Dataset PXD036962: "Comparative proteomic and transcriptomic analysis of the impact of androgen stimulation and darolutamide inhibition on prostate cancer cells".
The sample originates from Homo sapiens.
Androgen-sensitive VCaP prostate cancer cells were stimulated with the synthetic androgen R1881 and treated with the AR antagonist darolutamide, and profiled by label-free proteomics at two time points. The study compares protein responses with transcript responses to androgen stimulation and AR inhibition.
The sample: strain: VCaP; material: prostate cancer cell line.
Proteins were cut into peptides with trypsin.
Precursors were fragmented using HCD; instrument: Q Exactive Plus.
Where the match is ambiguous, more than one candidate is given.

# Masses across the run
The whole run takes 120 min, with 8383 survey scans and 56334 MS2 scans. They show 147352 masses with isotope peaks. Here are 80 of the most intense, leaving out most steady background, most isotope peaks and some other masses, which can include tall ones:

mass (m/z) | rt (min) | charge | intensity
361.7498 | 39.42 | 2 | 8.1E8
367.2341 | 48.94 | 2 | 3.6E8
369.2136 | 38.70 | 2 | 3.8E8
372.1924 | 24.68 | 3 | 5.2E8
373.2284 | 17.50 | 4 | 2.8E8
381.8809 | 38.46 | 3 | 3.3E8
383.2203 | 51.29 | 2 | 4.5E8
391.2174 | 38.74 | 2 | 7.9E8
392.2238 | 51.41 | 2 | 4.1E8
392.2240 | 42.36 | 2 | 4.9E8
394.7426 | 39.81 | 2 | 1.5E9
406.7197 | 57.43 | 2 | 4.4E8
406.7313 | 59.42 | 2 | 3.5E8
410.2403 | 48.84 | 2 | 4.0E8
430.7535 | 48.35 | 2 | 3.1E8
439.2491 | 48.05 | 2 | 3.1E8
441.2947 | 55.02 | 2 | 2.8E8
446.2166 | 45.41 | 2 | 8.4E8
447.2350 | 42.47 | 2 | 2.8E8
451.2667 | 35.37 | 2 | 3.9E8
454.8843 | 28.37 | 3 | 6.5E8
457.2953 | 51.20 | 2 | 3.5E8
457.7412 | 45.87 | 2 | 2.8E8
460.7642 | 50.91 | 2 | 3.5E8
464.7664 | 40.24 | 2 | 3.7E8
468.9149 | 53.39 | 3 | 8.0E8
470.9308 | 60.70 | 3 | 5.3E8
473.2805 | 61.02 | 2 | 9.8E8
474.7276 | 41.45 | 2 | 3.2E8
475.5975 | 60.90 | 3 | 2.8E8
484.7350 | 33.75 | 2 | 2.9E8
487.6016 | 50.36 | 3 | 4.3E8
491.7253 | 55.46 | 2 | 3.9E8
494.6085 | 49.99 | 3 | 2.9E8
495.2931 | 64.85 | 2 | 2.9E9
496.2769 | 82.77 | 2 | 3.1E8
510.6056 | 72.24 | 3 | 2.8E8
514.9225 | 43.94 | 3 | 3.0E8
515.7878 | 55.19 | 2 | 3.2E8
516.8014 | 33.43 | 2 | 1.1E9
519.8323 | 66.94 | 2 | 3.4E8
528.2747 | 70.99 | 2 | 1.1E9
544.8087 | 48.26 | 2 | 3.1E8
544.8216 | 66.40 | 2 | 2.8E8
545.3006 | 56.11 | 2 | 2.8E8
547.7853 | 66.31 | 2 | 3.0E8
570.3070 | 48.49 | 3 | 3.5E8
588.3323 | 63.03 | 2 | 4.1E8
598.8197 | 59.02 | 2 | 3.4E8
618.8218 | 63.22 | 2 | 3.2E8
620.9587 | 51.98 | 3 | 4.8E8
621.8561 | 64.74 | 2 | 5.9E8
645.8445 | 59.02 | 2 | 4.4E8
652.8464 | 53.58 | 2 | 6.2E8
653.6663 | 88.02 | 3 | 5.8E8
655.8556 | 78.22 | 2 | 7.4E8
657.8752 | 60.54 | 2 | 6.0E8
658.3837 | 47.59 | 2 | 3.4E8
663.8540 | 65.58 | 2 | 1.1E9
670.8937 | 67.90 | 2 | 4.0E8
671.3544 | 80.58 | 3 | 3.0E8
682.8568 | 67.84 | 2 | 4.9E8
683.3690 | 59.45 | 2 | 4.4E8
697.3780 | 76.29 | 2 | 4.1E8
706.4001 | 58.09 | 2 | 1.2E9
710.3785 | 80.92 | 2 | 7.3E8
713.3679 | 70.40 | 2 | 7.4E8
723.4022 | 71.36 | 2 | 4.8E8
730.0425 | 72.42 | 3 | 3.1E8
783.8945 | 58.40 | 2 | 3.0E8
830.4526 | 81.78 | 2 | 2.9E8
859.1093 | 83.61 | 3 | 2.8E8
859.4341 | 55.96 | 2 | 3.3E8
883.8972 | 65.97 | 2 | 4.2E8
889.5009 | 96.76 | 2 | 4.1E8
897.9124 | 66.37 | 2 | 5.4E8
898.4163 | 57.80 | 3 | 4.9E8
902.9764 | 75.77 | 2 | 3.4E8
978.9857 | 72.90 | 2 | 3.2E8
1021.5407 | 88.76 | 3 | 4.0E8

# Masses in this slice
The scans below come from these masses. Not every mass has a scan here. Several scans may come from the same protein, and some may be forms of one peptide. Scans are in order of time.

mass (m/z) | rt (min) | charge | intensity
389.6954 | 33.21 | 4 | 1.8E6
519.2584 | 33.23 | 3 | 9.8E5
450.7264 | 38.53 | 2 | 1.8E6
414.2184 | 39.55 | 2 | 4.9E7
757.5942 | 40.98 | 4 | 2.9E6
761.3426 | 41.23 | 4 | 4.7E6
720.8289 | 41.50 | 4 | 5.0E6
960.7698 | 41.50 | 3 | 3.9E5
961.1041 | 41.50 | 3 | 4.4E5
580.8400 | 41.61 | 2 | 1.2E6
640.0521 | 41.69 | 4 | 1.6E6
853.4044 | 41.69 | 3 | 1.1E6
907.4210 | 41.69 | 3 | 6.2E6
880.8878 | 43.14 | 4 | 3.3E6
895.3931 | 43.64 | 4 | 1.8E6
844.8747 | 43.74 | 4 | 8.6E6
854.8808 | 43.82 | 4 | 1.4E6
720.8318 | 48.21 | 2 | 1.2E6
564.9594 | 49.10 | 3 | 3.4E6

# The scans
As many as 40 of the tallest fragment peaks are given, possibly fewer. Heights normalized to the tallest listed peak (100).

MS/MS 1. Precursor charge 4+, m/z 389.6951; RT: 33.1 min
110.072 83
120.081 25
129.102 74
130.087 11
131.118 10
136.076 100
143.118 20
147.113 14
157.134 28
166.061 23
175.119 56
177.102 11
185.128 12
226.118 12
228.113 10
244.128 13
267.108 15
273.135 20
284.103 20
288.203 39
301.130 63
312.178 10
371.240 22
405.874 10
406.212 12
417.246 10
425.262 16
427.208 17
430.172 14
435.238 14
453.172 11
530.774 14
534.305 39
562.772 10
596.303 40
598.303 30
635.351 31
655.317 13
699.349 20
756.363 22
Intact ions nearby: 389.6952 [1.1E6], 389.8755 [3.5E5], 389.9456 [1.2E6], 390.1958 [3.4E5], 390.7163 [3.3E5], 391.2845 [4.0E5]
Interpreted peaks: 175.119 y1; 288.203 y2; 435.238 y3; 598.303 y4; 699.349 y5; 427.208 y10³⁺; 371.240 y3-CH4SO; 534.305 y4-CH4SO; 635.351 y5-CH4SO; 562.772 y9-H2O²⁺; 430.172 internal-YHE; 453.172 internal-HEAD; 110.072 immonium H; 136.076 immonium Y
Potential peptides: {"LYHEADKTYM[+15.9949]LR": 0.99}
Protein: TIP41-like protein (TIPRL, O75663)

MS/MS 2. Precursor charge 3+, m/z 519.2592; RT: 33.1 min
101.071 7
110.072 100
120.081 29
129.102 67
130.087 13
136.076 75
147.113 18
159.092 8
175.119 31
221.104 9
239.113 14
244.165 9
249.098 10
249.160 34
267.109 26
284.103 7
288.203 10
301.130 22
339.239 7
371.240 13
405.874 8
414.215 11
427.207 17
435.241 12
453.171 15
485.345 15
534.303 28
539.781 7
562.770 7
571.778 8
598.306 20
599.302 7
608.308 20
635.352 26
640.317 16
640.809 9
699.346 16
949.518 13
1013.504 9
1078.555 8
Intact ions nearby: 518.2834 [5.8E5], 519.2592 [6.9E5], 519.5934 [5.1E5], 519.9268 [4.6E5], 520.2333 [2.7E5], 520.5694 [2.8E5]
Same neutral mass as scan 1, in a different charge state and at about the same time. Shared peaks include that scan's y1, y2, y3, y4, y5 and y10³⁺.
Interpreted peaks: 175.119 y1; 288.203 y2; 435.241 y3; 598.306 y4; 699.346 y5; 1013.504 y8; 571.778 y9²⁺; 640.317 y10²⁺; 427.207 y10³⁺; 414.215 b3; 371.240 y3-CH4SO; 534.303 y4-CH4SO; 635.352 y5-CH4SO; 1078.555 y9-CH4SO; 539.781 y9-CH4SO²⁺; 562.770 y9-H2O²⁺; 608.308 y10-CH4SO²⁺; 249.160 a2; 239.113 internal-HE-CO; 249.098 internal-HE-H2O; 267.109 internal-HE; 301.130 internal-YH; 453.171 internal-HEAD; 110.072 immonium H; 136.076 immonium Y
Potential peptides: {"LYHEADKTYM[+15.9949]LR": 0.99}
Protein: TIP41-like protein (TIPRL, O75663)

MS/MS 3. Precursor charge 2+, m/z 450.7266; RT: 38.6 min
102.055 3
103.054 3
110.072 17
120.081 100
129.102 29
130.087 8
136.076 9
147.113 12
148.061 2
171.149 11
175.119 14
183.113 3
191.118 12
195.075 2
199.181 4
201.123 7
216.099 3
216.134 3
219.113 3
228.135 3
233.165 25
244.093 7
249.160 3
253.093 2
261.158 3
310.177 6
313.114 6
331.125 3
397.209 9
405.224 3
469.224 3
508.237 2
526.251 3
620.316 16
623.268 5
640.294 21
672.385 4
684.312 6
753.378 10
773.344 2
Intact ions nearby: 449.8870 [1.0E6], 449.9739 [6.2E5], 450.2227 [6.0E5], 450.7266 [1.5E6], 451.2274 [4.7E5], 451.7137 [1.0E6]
Interpreted peaks: 147.113 y1; 310.177 y2; 397.209 y3; 526.251 y4; 640.294 y5; 753.378 y6; 261.158 b2; 129.102 y1-H2O; 130.087 y1-NH3; 508.237 y4-H2O; 623.268 y5-NH3; 233.165 a2; 216.099 internal-NE-CO; 228.135 internal-LN; 244.093 internal-NE; 313.114 internal-NES-H2O; 331.125 internal-NES; 102.055 immonium E; 120.081 immonium F; 136.076 immonium Y
Potential peptides: {"FLNESYK": 0.99}
Protein: Prostatic acid phosphatase (ACP3, P15309)

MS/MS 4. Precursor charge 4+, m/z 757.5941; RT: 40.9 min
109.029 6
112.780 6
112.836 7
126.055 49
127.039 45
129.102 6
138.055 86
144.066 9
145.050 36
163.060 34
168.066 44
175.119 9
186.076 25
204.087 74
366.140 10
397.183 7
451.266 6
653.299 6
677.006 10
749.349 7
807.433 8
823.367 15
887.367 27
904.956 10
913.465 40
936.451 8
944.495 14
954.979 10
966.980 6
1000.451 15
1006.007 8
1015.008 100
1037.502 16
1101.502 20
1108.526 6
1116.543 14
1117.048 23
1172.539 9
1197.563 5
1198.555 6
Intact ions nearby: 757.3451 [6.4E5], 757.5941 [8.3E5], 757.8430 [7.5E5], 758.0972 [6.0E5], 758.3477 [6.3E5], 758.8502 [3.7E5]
Interpreted peaks: 175.119 y1; 451.266 y3; 807.433 y6; 944.495 y7; 138.055 HexNAc fragment oxonium; 144.066 HexNAc fragment oxonium; 168.066 HexNAc-2H2O oxonium; 186.076 HexNAc-H2O oxonium; 204.087 HexNAc oxonium; 366.140 HexHexNAc oxonium; 677.006 Y1³⁺; 913.465 Y0²⁺; 1015.008 Y1²⁺; 1116.543 Y2²⁺; 1197.563 Y3²⁺; 1117.048 Y2²⁺ M+1
Potential peptides: {"FLNESYKHEQVYIR plus an N-glycan near 1200 Da; its composition is open, taking the precursor as the M+1 isotope peak": 0.90}
Protein: Prostatic acid phosphatase (ACP3, P15309)

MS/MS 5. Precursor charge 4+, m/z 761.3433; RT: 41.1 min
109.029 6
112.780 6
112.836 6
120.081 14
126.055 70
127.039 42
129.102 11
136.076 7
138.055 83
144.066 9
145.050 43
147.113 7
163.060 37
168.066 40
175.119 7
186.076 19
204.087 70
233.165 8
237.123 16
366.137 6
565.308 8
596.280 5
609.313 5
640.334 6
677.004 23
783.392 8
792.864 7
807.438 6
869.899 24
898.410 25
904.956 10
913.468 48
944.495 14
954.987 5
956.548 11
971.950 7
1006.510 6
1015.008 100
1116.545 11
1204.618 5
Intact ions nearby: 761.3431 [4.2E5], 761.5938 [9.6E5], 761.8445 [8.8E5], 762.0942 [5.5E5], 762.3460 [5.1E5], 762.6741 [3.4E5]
Interpreted peaks: 175.119 y1; 807.438 y6; 944.495 y7; 783.392 y12²⁺; 609.313 y9-H2O²⁺; 233.165 a2; 138.055 HexNAc fragment oxonium; 144.066 HexNAc fragment oxonium; 168.066 HexNAc-2H2O oxonium; 186.076 HexNAc-H2O oxonium; 204.087 HexNAc oxonium; 366.137 HexHexNAc oxonium; 677.004 Y1³⁺; 913.468 Y0²⁺; 1015.008 Y1²⁺; 1116.545 Y2²⁺; 120.081 immonium F; 136.076 immonium Y
Potential peptides: {"FLNESYKHEQVYIR with an N-glycan of about 1216 Da, composition not settled": 0.90}
Protein: Prostatic acid phosphatase (ACP3, P15309)

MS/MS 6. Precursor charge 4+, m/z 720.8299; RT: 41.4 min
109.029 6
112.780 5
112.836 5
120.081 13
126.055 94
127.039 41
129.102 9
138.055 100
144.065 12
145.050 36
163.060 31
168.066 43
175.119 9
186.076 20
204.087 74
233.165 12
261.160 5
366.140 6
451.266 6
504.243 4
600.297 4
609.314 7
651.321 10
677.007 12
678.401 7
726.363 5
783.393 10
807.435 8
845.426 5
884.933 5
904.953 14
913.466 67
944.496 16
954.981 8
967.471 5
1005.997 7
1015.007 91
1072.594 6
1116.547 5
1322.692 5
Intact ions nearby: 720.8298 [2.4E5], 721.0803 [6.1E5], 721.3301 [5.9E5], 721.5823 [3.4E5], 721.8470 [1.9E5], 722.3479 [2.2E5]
Interpreted peaks: 175.119 y1; 451.266 y3; 678.401 y5; 807.435 y6; 944.496 y7; 1072.594 y8; 1322.692 y10; 726.363 y11²⁺; 783.393 y12²⁺; 261.160 b2; 504.243 b4; 609.314 y9-H2O²⁺; 233.165 a2; 138.055 HexNAc fragment oxonium; 144.065 HexNAc fragment oxonium; 168.066 HexNAc-2H2O oxonium; 186.076 HexNAc-H2O oxonium; 204.087 HexNAc oxonium; 366.140 HexHexNAc oxonium; 677.007 Y1³⁺; 913.466 Y0²⁺; 1015.007 Y1²⁺; 1116.547 Y2²⁺; 120.081 immonium F
Potential peptides: {"FLN[+1054.3700]ESYKHEQVYIR": 0.90}
Protein: Prostatic acid phosphatase (ACP3, P15309)

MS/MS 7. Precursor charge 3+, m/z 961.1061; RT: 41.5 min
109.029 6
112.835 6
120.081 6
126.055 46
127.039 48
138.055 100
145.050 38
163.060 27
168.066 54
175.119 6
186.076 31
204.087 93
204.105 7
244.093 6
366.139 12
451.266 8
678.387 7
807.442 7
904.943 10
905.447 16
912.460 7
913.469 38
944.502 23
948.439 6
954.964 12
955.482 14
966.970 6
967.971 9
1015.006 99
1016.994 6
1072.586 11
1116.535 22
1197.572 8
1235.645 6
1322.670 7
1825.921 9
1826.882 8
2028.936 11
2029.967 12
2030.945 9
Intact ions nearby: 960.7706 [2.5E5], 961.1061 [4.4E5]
Interpreted peaks: 175.119 y1; 451.266 y3; 678.387 y5; 807.442 y6; 944.502 y7; 1072.586 y8; 1235.645 y9; 1322.670 y10; 138.055 HexNAc fragment oxonium; 168.066 HexNAc-2H2O oxonium; 186.076 HexNAc-H2O oxonium; 204.087 HexNAc oxonium; 366.139 HexHexNAc oxonium; 913.469 Y0²⁺; 1015.006 Y1²⁺; 1116.535 Y2²⁺; 1197.572 Y3²⁺; 1825.921 Y0; 244.093 internal-NE; 120.081 immonium F
Potential peptides: {"FLN[+1054.3700]ESYKHEQVYIR selected as M+1": 0.90}
Protein: Prostatic acid phosphatase (ACP3, P15309)

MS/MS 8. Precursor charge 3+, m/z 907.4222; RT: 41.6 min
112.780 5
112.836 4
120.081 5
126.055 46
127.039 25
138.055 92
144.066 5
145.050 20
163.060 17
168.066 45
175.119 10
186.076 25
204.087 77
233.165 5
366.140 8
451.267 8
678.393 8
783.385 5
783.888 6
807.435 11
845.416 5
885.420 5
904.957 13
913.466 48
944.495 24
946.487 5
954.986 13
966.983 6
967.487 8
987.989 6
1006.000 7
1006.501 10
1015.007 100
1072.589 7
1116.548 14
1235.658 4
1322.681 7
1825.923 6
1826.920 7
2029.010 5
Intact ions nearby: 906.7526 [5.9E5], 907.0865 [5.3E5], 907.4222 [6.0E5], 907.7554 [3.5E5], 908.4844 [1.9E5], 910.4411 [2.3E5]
Interpreted peaks: 175.119 y1; 451.267 y3; 678.393 y5; 807.435 y6; 944.495 y7; 1072.589 y8; 1235.658 y9; 1322.681 y10; 783.385 y12²⁺; 233.165 a2; 138.055 HexNAc fragment oxonium; 144.066 HexNAc fragment oxonium; 168.066 HexNAc-2H2O oxonium; 186.076 HexNAc-H2O oxonium; 204.087 HexNAc oxonium; 366.140 HexHexNAc oxonium; 913.466 Y0²⁺; 1015.007 Y1²⁺; 1116.548 Y2²⁺; 1825.923 Y0; 2029.010 Y1; 120.081 immonium F; 783.888 y12²⁺ M+1; 1826.920 Y0 M+1
Potential peptides: {"FLN[+892.3172]ESYKHEQVYIR selected as M+2": 0.90}
Protein: Prostatic acid phosphatase (ACP3, P15309)

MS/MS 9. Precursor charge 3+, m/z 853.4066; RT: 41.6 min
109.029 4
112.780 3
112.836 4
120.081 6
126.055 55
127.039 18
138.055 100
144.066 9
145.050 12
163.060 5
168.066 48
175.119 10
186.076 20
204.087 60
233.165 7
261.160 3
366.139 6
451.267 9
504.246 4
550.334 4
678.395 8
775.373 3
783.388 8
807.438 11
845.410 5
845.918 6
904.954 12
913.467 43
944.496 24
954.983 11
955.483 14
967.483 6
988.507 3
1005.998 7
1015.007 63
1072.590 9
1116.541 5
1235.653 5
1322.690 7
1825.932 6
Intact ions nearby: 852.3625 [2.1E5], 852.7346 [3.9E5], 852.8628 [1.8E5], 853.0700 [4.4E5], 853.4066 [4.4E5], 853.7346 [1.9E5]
Interpreted peaks: 175.119 y1; 451.267 y3; 550.334 y4; 678.395 y5; 807.438 y6; 944.496 y7; 1072.590 y8; 1235.653 y9; 1322.690 y10; 783.388 y12²⁺; 261.160 b2; 504.246 b4; 233.165 a2; 138.055 HexNAc fragment oxonium; 144.066 HexNAc fragment oxonium; 168.066 HexNAc-2H2O oxonium; 186.076 HexNAc-H2O oxonium; 204.087 HexNAc oxonium; 366.139 HexHexNAc oxonium; 913.467 Y0²⁺; 1015.007 Y1²⁺; 1116.541 Y2²⁺; 1825.932 Y0; 120.081 immonium F
Potential peptides: {"FLN[+730.2644]ESYKHEQVYIR selected as M+2": 0.90}
Protein: Prostatic acid phosphatase (ACP3, P15309)

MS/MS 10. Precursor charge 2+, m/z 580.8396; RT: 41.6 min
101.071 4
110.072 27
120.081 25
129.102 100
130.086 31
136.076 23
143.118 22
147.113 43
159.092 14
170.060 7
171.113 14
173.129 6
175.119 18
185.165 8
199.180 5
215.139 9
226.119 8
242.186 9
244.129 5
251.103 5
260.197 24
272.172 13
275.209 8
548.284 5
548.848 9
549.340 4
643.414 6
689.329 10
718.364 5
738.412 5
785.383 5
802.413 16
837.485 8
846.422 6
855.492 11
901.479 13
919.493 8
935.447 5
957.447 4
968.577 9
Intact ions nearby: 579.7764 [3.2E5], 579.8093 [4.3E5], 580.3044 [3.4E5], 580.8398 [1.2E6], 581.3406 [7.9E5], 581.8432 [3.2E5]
Interpreted peaks: 147.113 y1; 260.197 y2; 643.414 y6; 919.493 y8; 242.186 b2; 689.329 b6; 802.413 b7; 901.479 b8; 129.102 y1-H2O; 130.086 y1-NH3; 855.492 y8-CH4SO; 968.577 y9-CH4SO; 738.412 b7-CH4SO; 785.383 b7-NH3; 837.485 b8-CH4SO
Potential peptides: {"KLEM[+15.9949]GNLVLK": 0.99}
Protein: Histone-lysine N-methyltransferase KMT5B (KMT5B, Q4FZB7)

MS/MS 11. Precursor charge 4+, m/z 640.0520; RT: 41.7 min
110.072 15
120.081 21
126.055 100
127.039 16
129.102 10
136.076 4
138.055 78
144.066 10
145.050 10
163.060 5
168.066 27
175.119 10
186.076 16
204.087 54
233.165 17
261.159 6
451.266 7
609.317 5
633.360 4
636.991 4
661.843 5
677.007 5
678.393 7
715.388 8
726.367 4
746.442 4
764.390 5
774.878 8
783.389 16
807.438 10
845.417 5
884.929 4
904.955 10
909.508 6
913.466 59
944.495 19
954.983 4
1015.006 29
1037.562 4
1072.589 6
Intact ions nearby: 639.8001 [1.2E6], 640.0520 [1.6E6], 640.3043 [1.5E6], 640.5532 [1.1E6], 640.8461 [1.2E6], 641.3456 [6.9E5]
Interpreted peaks: 175.119 y1; 451.266 y3; 678.393 y5; 807.438 y6; 944.495 y7; 1072.589 y8; 661.843 y10²⁺; 726.367 y11²⁺; 783.389 y12²⁺; 261.159 b2; 774.878 y12-NH3²⁺; 233.165 a2; 138.055 HexNAc fragment oxonium; 144.066 HexNAc fragment oxonium; 168.066 HexNAc-2H2O oxonium; 186.076 HexNAc-H2O oxonium; 204.087 HexNAc oxonium; 677.007 Y1³⁺; 913.466 Y0²⁺; 1015.006 Y1²⁺; 110.072 immonium H; 120.081 immonium F; 136.076 immonium Y
Potential peptides: {"FLN[+730.2644]ESYKHEQVYIR selected as M+1": 0.90}
Protein: Prostatic acid phosphatase (ACP3, P15309)

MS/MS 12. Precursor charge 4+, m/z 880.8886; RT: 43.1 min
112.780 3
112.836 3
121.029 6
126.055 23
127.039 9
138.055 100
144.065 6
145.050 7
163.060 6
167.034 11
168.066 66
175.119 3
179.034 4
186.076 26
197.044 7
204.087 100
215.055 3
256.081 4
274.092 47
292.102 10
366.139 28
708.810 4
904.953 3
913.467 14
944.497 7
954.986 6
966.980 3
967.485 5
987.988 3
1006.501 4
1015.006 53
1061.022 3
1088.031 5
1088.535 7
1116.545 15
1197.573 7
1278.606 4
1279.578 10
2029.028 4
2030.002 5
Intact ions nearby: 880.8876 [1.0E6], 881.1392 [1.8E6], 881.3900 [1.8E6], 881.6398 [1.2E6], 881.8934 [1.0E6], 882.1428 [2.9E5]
Interpreted peaks: -
Potential peptides: no reliable match

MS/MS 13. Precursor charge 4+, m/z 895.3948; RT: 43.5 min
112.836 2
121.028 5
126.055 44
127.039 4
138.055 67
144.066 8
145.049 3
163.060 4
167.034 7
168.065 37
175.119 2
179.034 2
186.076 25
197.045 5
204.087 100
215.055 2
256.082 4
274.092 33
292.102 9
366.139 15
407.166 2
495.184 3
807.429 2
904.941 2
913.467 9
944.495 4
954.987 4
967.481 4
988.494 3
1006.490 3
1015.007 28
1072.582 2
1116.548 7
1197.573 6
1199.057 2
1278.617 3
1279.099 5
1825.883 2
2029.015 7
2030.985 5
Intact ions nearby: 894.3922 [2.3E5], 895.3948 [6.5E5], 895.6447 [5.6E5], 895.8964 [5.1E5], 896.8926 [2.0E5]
Interpreted peaks: 175.119 y1; 807.429 y6; 944.495 y7; 1072.582 y8; 138.055 HexNAc fragment oxonium; 144.066 HexNAc fragment oxonium; 168.065 HexNAc-2H2O oxonium; 186.076 HexNAc-H2O oxonium; 204.087 HexNAc oxonium; 274.092 NeuAc-H2O oxonium; 292.102 NeuAc oxonium; 366.139 HexHexNAc oxonium; 913.467 Y0²⁺; 1015.007 Y1²⁺; 1116.548 Y2²⁺; 1197.573 Y3²⁺; 1278.617 Y4²⁺; 2029.015 Y1
Potential peptides: {"FLN[+1751.6242]ESYKHEQVYIR selected as M+1": 0.90}
Protein: Prostatic acid phosphatase (ACP3, P15309)

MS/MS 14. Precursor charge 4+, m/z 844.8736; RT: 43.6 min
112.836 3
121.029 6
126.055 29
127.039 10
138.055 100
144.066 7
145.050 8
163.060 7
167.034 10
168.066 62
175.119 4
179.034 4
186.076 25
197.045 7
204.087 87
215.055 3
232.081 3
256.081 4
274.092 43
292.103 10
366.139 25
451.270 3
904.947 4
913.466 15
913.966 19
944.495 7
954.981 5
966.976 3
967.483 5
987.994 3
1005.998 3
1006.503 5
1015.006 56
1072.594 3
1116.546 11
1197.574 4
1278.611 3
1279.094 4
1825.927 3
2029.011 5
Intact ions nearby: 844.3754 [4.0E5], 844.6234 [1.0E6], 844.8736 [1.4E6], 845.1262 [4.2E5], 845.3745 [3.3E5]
Interpreted peaks: 175.119 y1; 451.270 y3; 944.495 y7; 1072.594 y8; 138.055 HexNAc fragment oxonium; 144.066 HexNAc fragment oxonium; 168.066 HexNAc-2H2O oxonium; 186.076 HexNAc-H2O oxonium; 204.087 HexNAc oxonium; 274.092 NeuAc-H2O oxonium; 292.103 NeuAc oxonium; 366.139 HexHexNAc oxonium; 913.466 Y0²⁺; 1015.006 Y1²⁺; 1116.546 Y2²⁺; 1197.574 Y3²⁺; 1278.611 Y4²⁺; 1825.927 Y0; 2029.011 Y1; 913.966 Y0²⁺ M+1
Potential peptides: {"FLN[+1548.5448]ESYKHEQVYIR selected as M+2": 0.90}
Protein: Prostatic acid phosphatase (ACP3, P15309)

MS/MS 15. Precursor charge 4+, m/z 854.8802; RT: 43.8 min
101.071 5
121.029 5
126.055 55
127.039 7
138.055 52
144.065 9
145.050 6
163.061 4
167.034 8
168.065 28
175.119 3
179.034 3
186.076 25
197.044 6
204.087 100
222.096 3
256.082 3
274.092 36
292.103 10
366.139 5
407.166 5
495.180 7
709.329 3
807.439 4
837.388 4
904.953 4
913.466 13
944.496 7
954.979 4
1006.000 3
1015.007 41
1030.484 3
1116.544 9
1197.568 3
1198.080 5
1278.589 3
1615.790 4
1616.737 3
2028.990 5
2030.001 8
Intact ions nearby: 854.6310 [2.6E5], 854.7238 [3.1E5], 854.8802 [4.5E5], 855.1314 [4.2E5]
Interpreted peaks: 175.119 y1; 807.439 y6; 944.496 y7; 138.055 HexNAc fragment oxonium; 144.065 HexNAc fragment oxonium; 168.065 HexNAc-2H2O oxonium; 186.076 HexNAc-H2O oxonium; 204.087 HexNAc oxonium; 274.092 NeuAc-H2O oxonium; 292.103 NeuAc oxonium; 366.139 HexHexNAc oxonium; 913.466 Y0²⁺; 1015.007 Y1²⁺; 1116.544 Y2²⁺; 1197.568 Y3²⁺; 1278.589 Y4²⁺; 2028.990 Y1; 101.071 immonium Q; 1198.080 Y3²⁺ M+1; 2030.001 Y1 M+1
Potential peptides: {"FLN[+1589.5714]ESYKHEQVYIR selected as M+1": 0.90}
Protein: Prostatic acid phosphatase (ACP3, P15309)

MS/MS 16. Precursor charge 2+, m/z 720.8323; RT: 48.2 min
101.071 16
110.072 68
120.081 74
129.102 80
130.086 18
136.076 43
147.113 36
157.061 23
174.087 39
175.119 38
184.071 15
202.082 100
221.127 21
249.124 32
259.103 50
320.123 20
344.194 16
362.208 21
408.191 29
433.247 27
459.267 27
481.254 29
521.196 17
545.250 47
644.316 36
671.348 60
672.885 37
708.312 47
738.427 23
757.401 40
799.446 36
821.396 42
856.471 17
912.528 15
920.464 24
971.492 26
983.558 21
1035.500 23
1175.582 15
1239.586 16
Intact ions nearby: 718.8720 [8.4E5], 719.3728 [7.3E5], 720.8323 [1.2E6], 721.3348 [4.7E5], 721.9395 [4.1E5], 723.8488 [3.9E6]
Interpreted peaks: 147.113 y1; 408.191 y3; 545.250 y4; 708.312 y5; 821.396 y6; 920.464 y7; 1035.500 y8; 1239.586 y10; 202.082 b2; 259.103 b3; 521.196 b5; 129.102 y1-H2O; 130.086 y1-NH3; 344.194 y3-CH4SO; 481.254 y4-CH4SO; 644.316 y5-CH4SO; 757.401 y6-CH4SO; 856.471 y7-CH4SO; 971.492 y8-CH4SO; 1175.582 y10-CH4SO; 184.071 b2-H2O; 174.087 a2; 320.123 internal-GFD; 110.072 immonium H; 120.081 immonium F; 136.076 immonium Y
Potential peptides: {"NSGFDVLYHNM[+15.9949]K": 0.99}
Protein: F-BAR domain only protein 2 (FCHO2, Q0JRZ9)

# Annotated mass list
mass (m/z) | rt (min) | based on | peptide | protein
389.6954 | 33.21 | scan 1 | LYHEADKTYM[+15.9949]LR | TIPRL
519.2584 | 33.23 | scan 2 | LYHEADKTYM[+15.9949]LR | TIPRL
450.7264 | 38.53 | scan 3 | FLNESYK | ACP3
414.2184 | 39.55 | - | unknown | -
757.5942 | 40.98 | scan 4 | FLNESYKHEQVYIR with an N-glycan of about 1200 Da, composition not settled, taking the precursor as the M+1 isotope peak | ACP3
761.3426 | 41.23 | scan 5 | FLNESYKHEQVYIR plus an N-glycan near 1216 Da; its composition is open | ACP3
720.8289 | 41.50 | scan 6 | FLN[+1054.3700]ESYKHEQVYIR | ACP3
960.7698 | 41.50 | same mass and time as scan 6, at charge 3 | FLN[+1054.3700]ESYKHEQVYIR | ACP3
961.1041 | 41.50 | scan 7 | FLN[+1054.3700]ESYKHEQVYIR selected as M+1 | ACP3
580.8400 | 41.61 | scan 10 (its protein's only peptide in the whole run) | KLEM[+15.9949]GNLVLK | KMT5B (rests on one peptide)
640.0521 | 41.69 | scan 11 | FLN[+730.2644]ESYKHEQVYIR selected as M+1 | ACP3
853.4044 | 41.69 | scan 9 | FLN[+730.2644]ESYKHEQVYIR selected as M+2 | ACP3
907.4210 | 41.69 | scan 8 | FLN[+892.3172]ESYKHEQVYIR selected as M+2 | ACP3
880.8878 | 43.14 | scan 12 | unknown | -
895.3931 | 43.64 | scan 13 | FLN[+1751.6242]ESYKHEQVYIR selected as M+1 | ACP3
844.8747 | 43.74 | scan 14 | FLN[+1548.5448]ESYKHEQVYIR selected as M+2 | ACP3
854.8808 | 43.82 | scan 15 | FLN[+1589.5714]ESYKHEQVYIR selected as M+1 | ACP3
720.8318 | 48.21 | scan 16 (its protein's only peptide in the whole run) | NSGFDVLYHNM[+15.9949]K | FCHO2 (rests on one peptide)
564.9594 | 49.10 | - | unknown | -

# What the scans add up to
- Scans 3, 4, 5, 6, 7, 8, 9, 11, 13, 14 and 15: 2 peptides of Prostatic acid phosphatase (ACP3, P15309). These scans cover residues 92-105 of its 386 residues.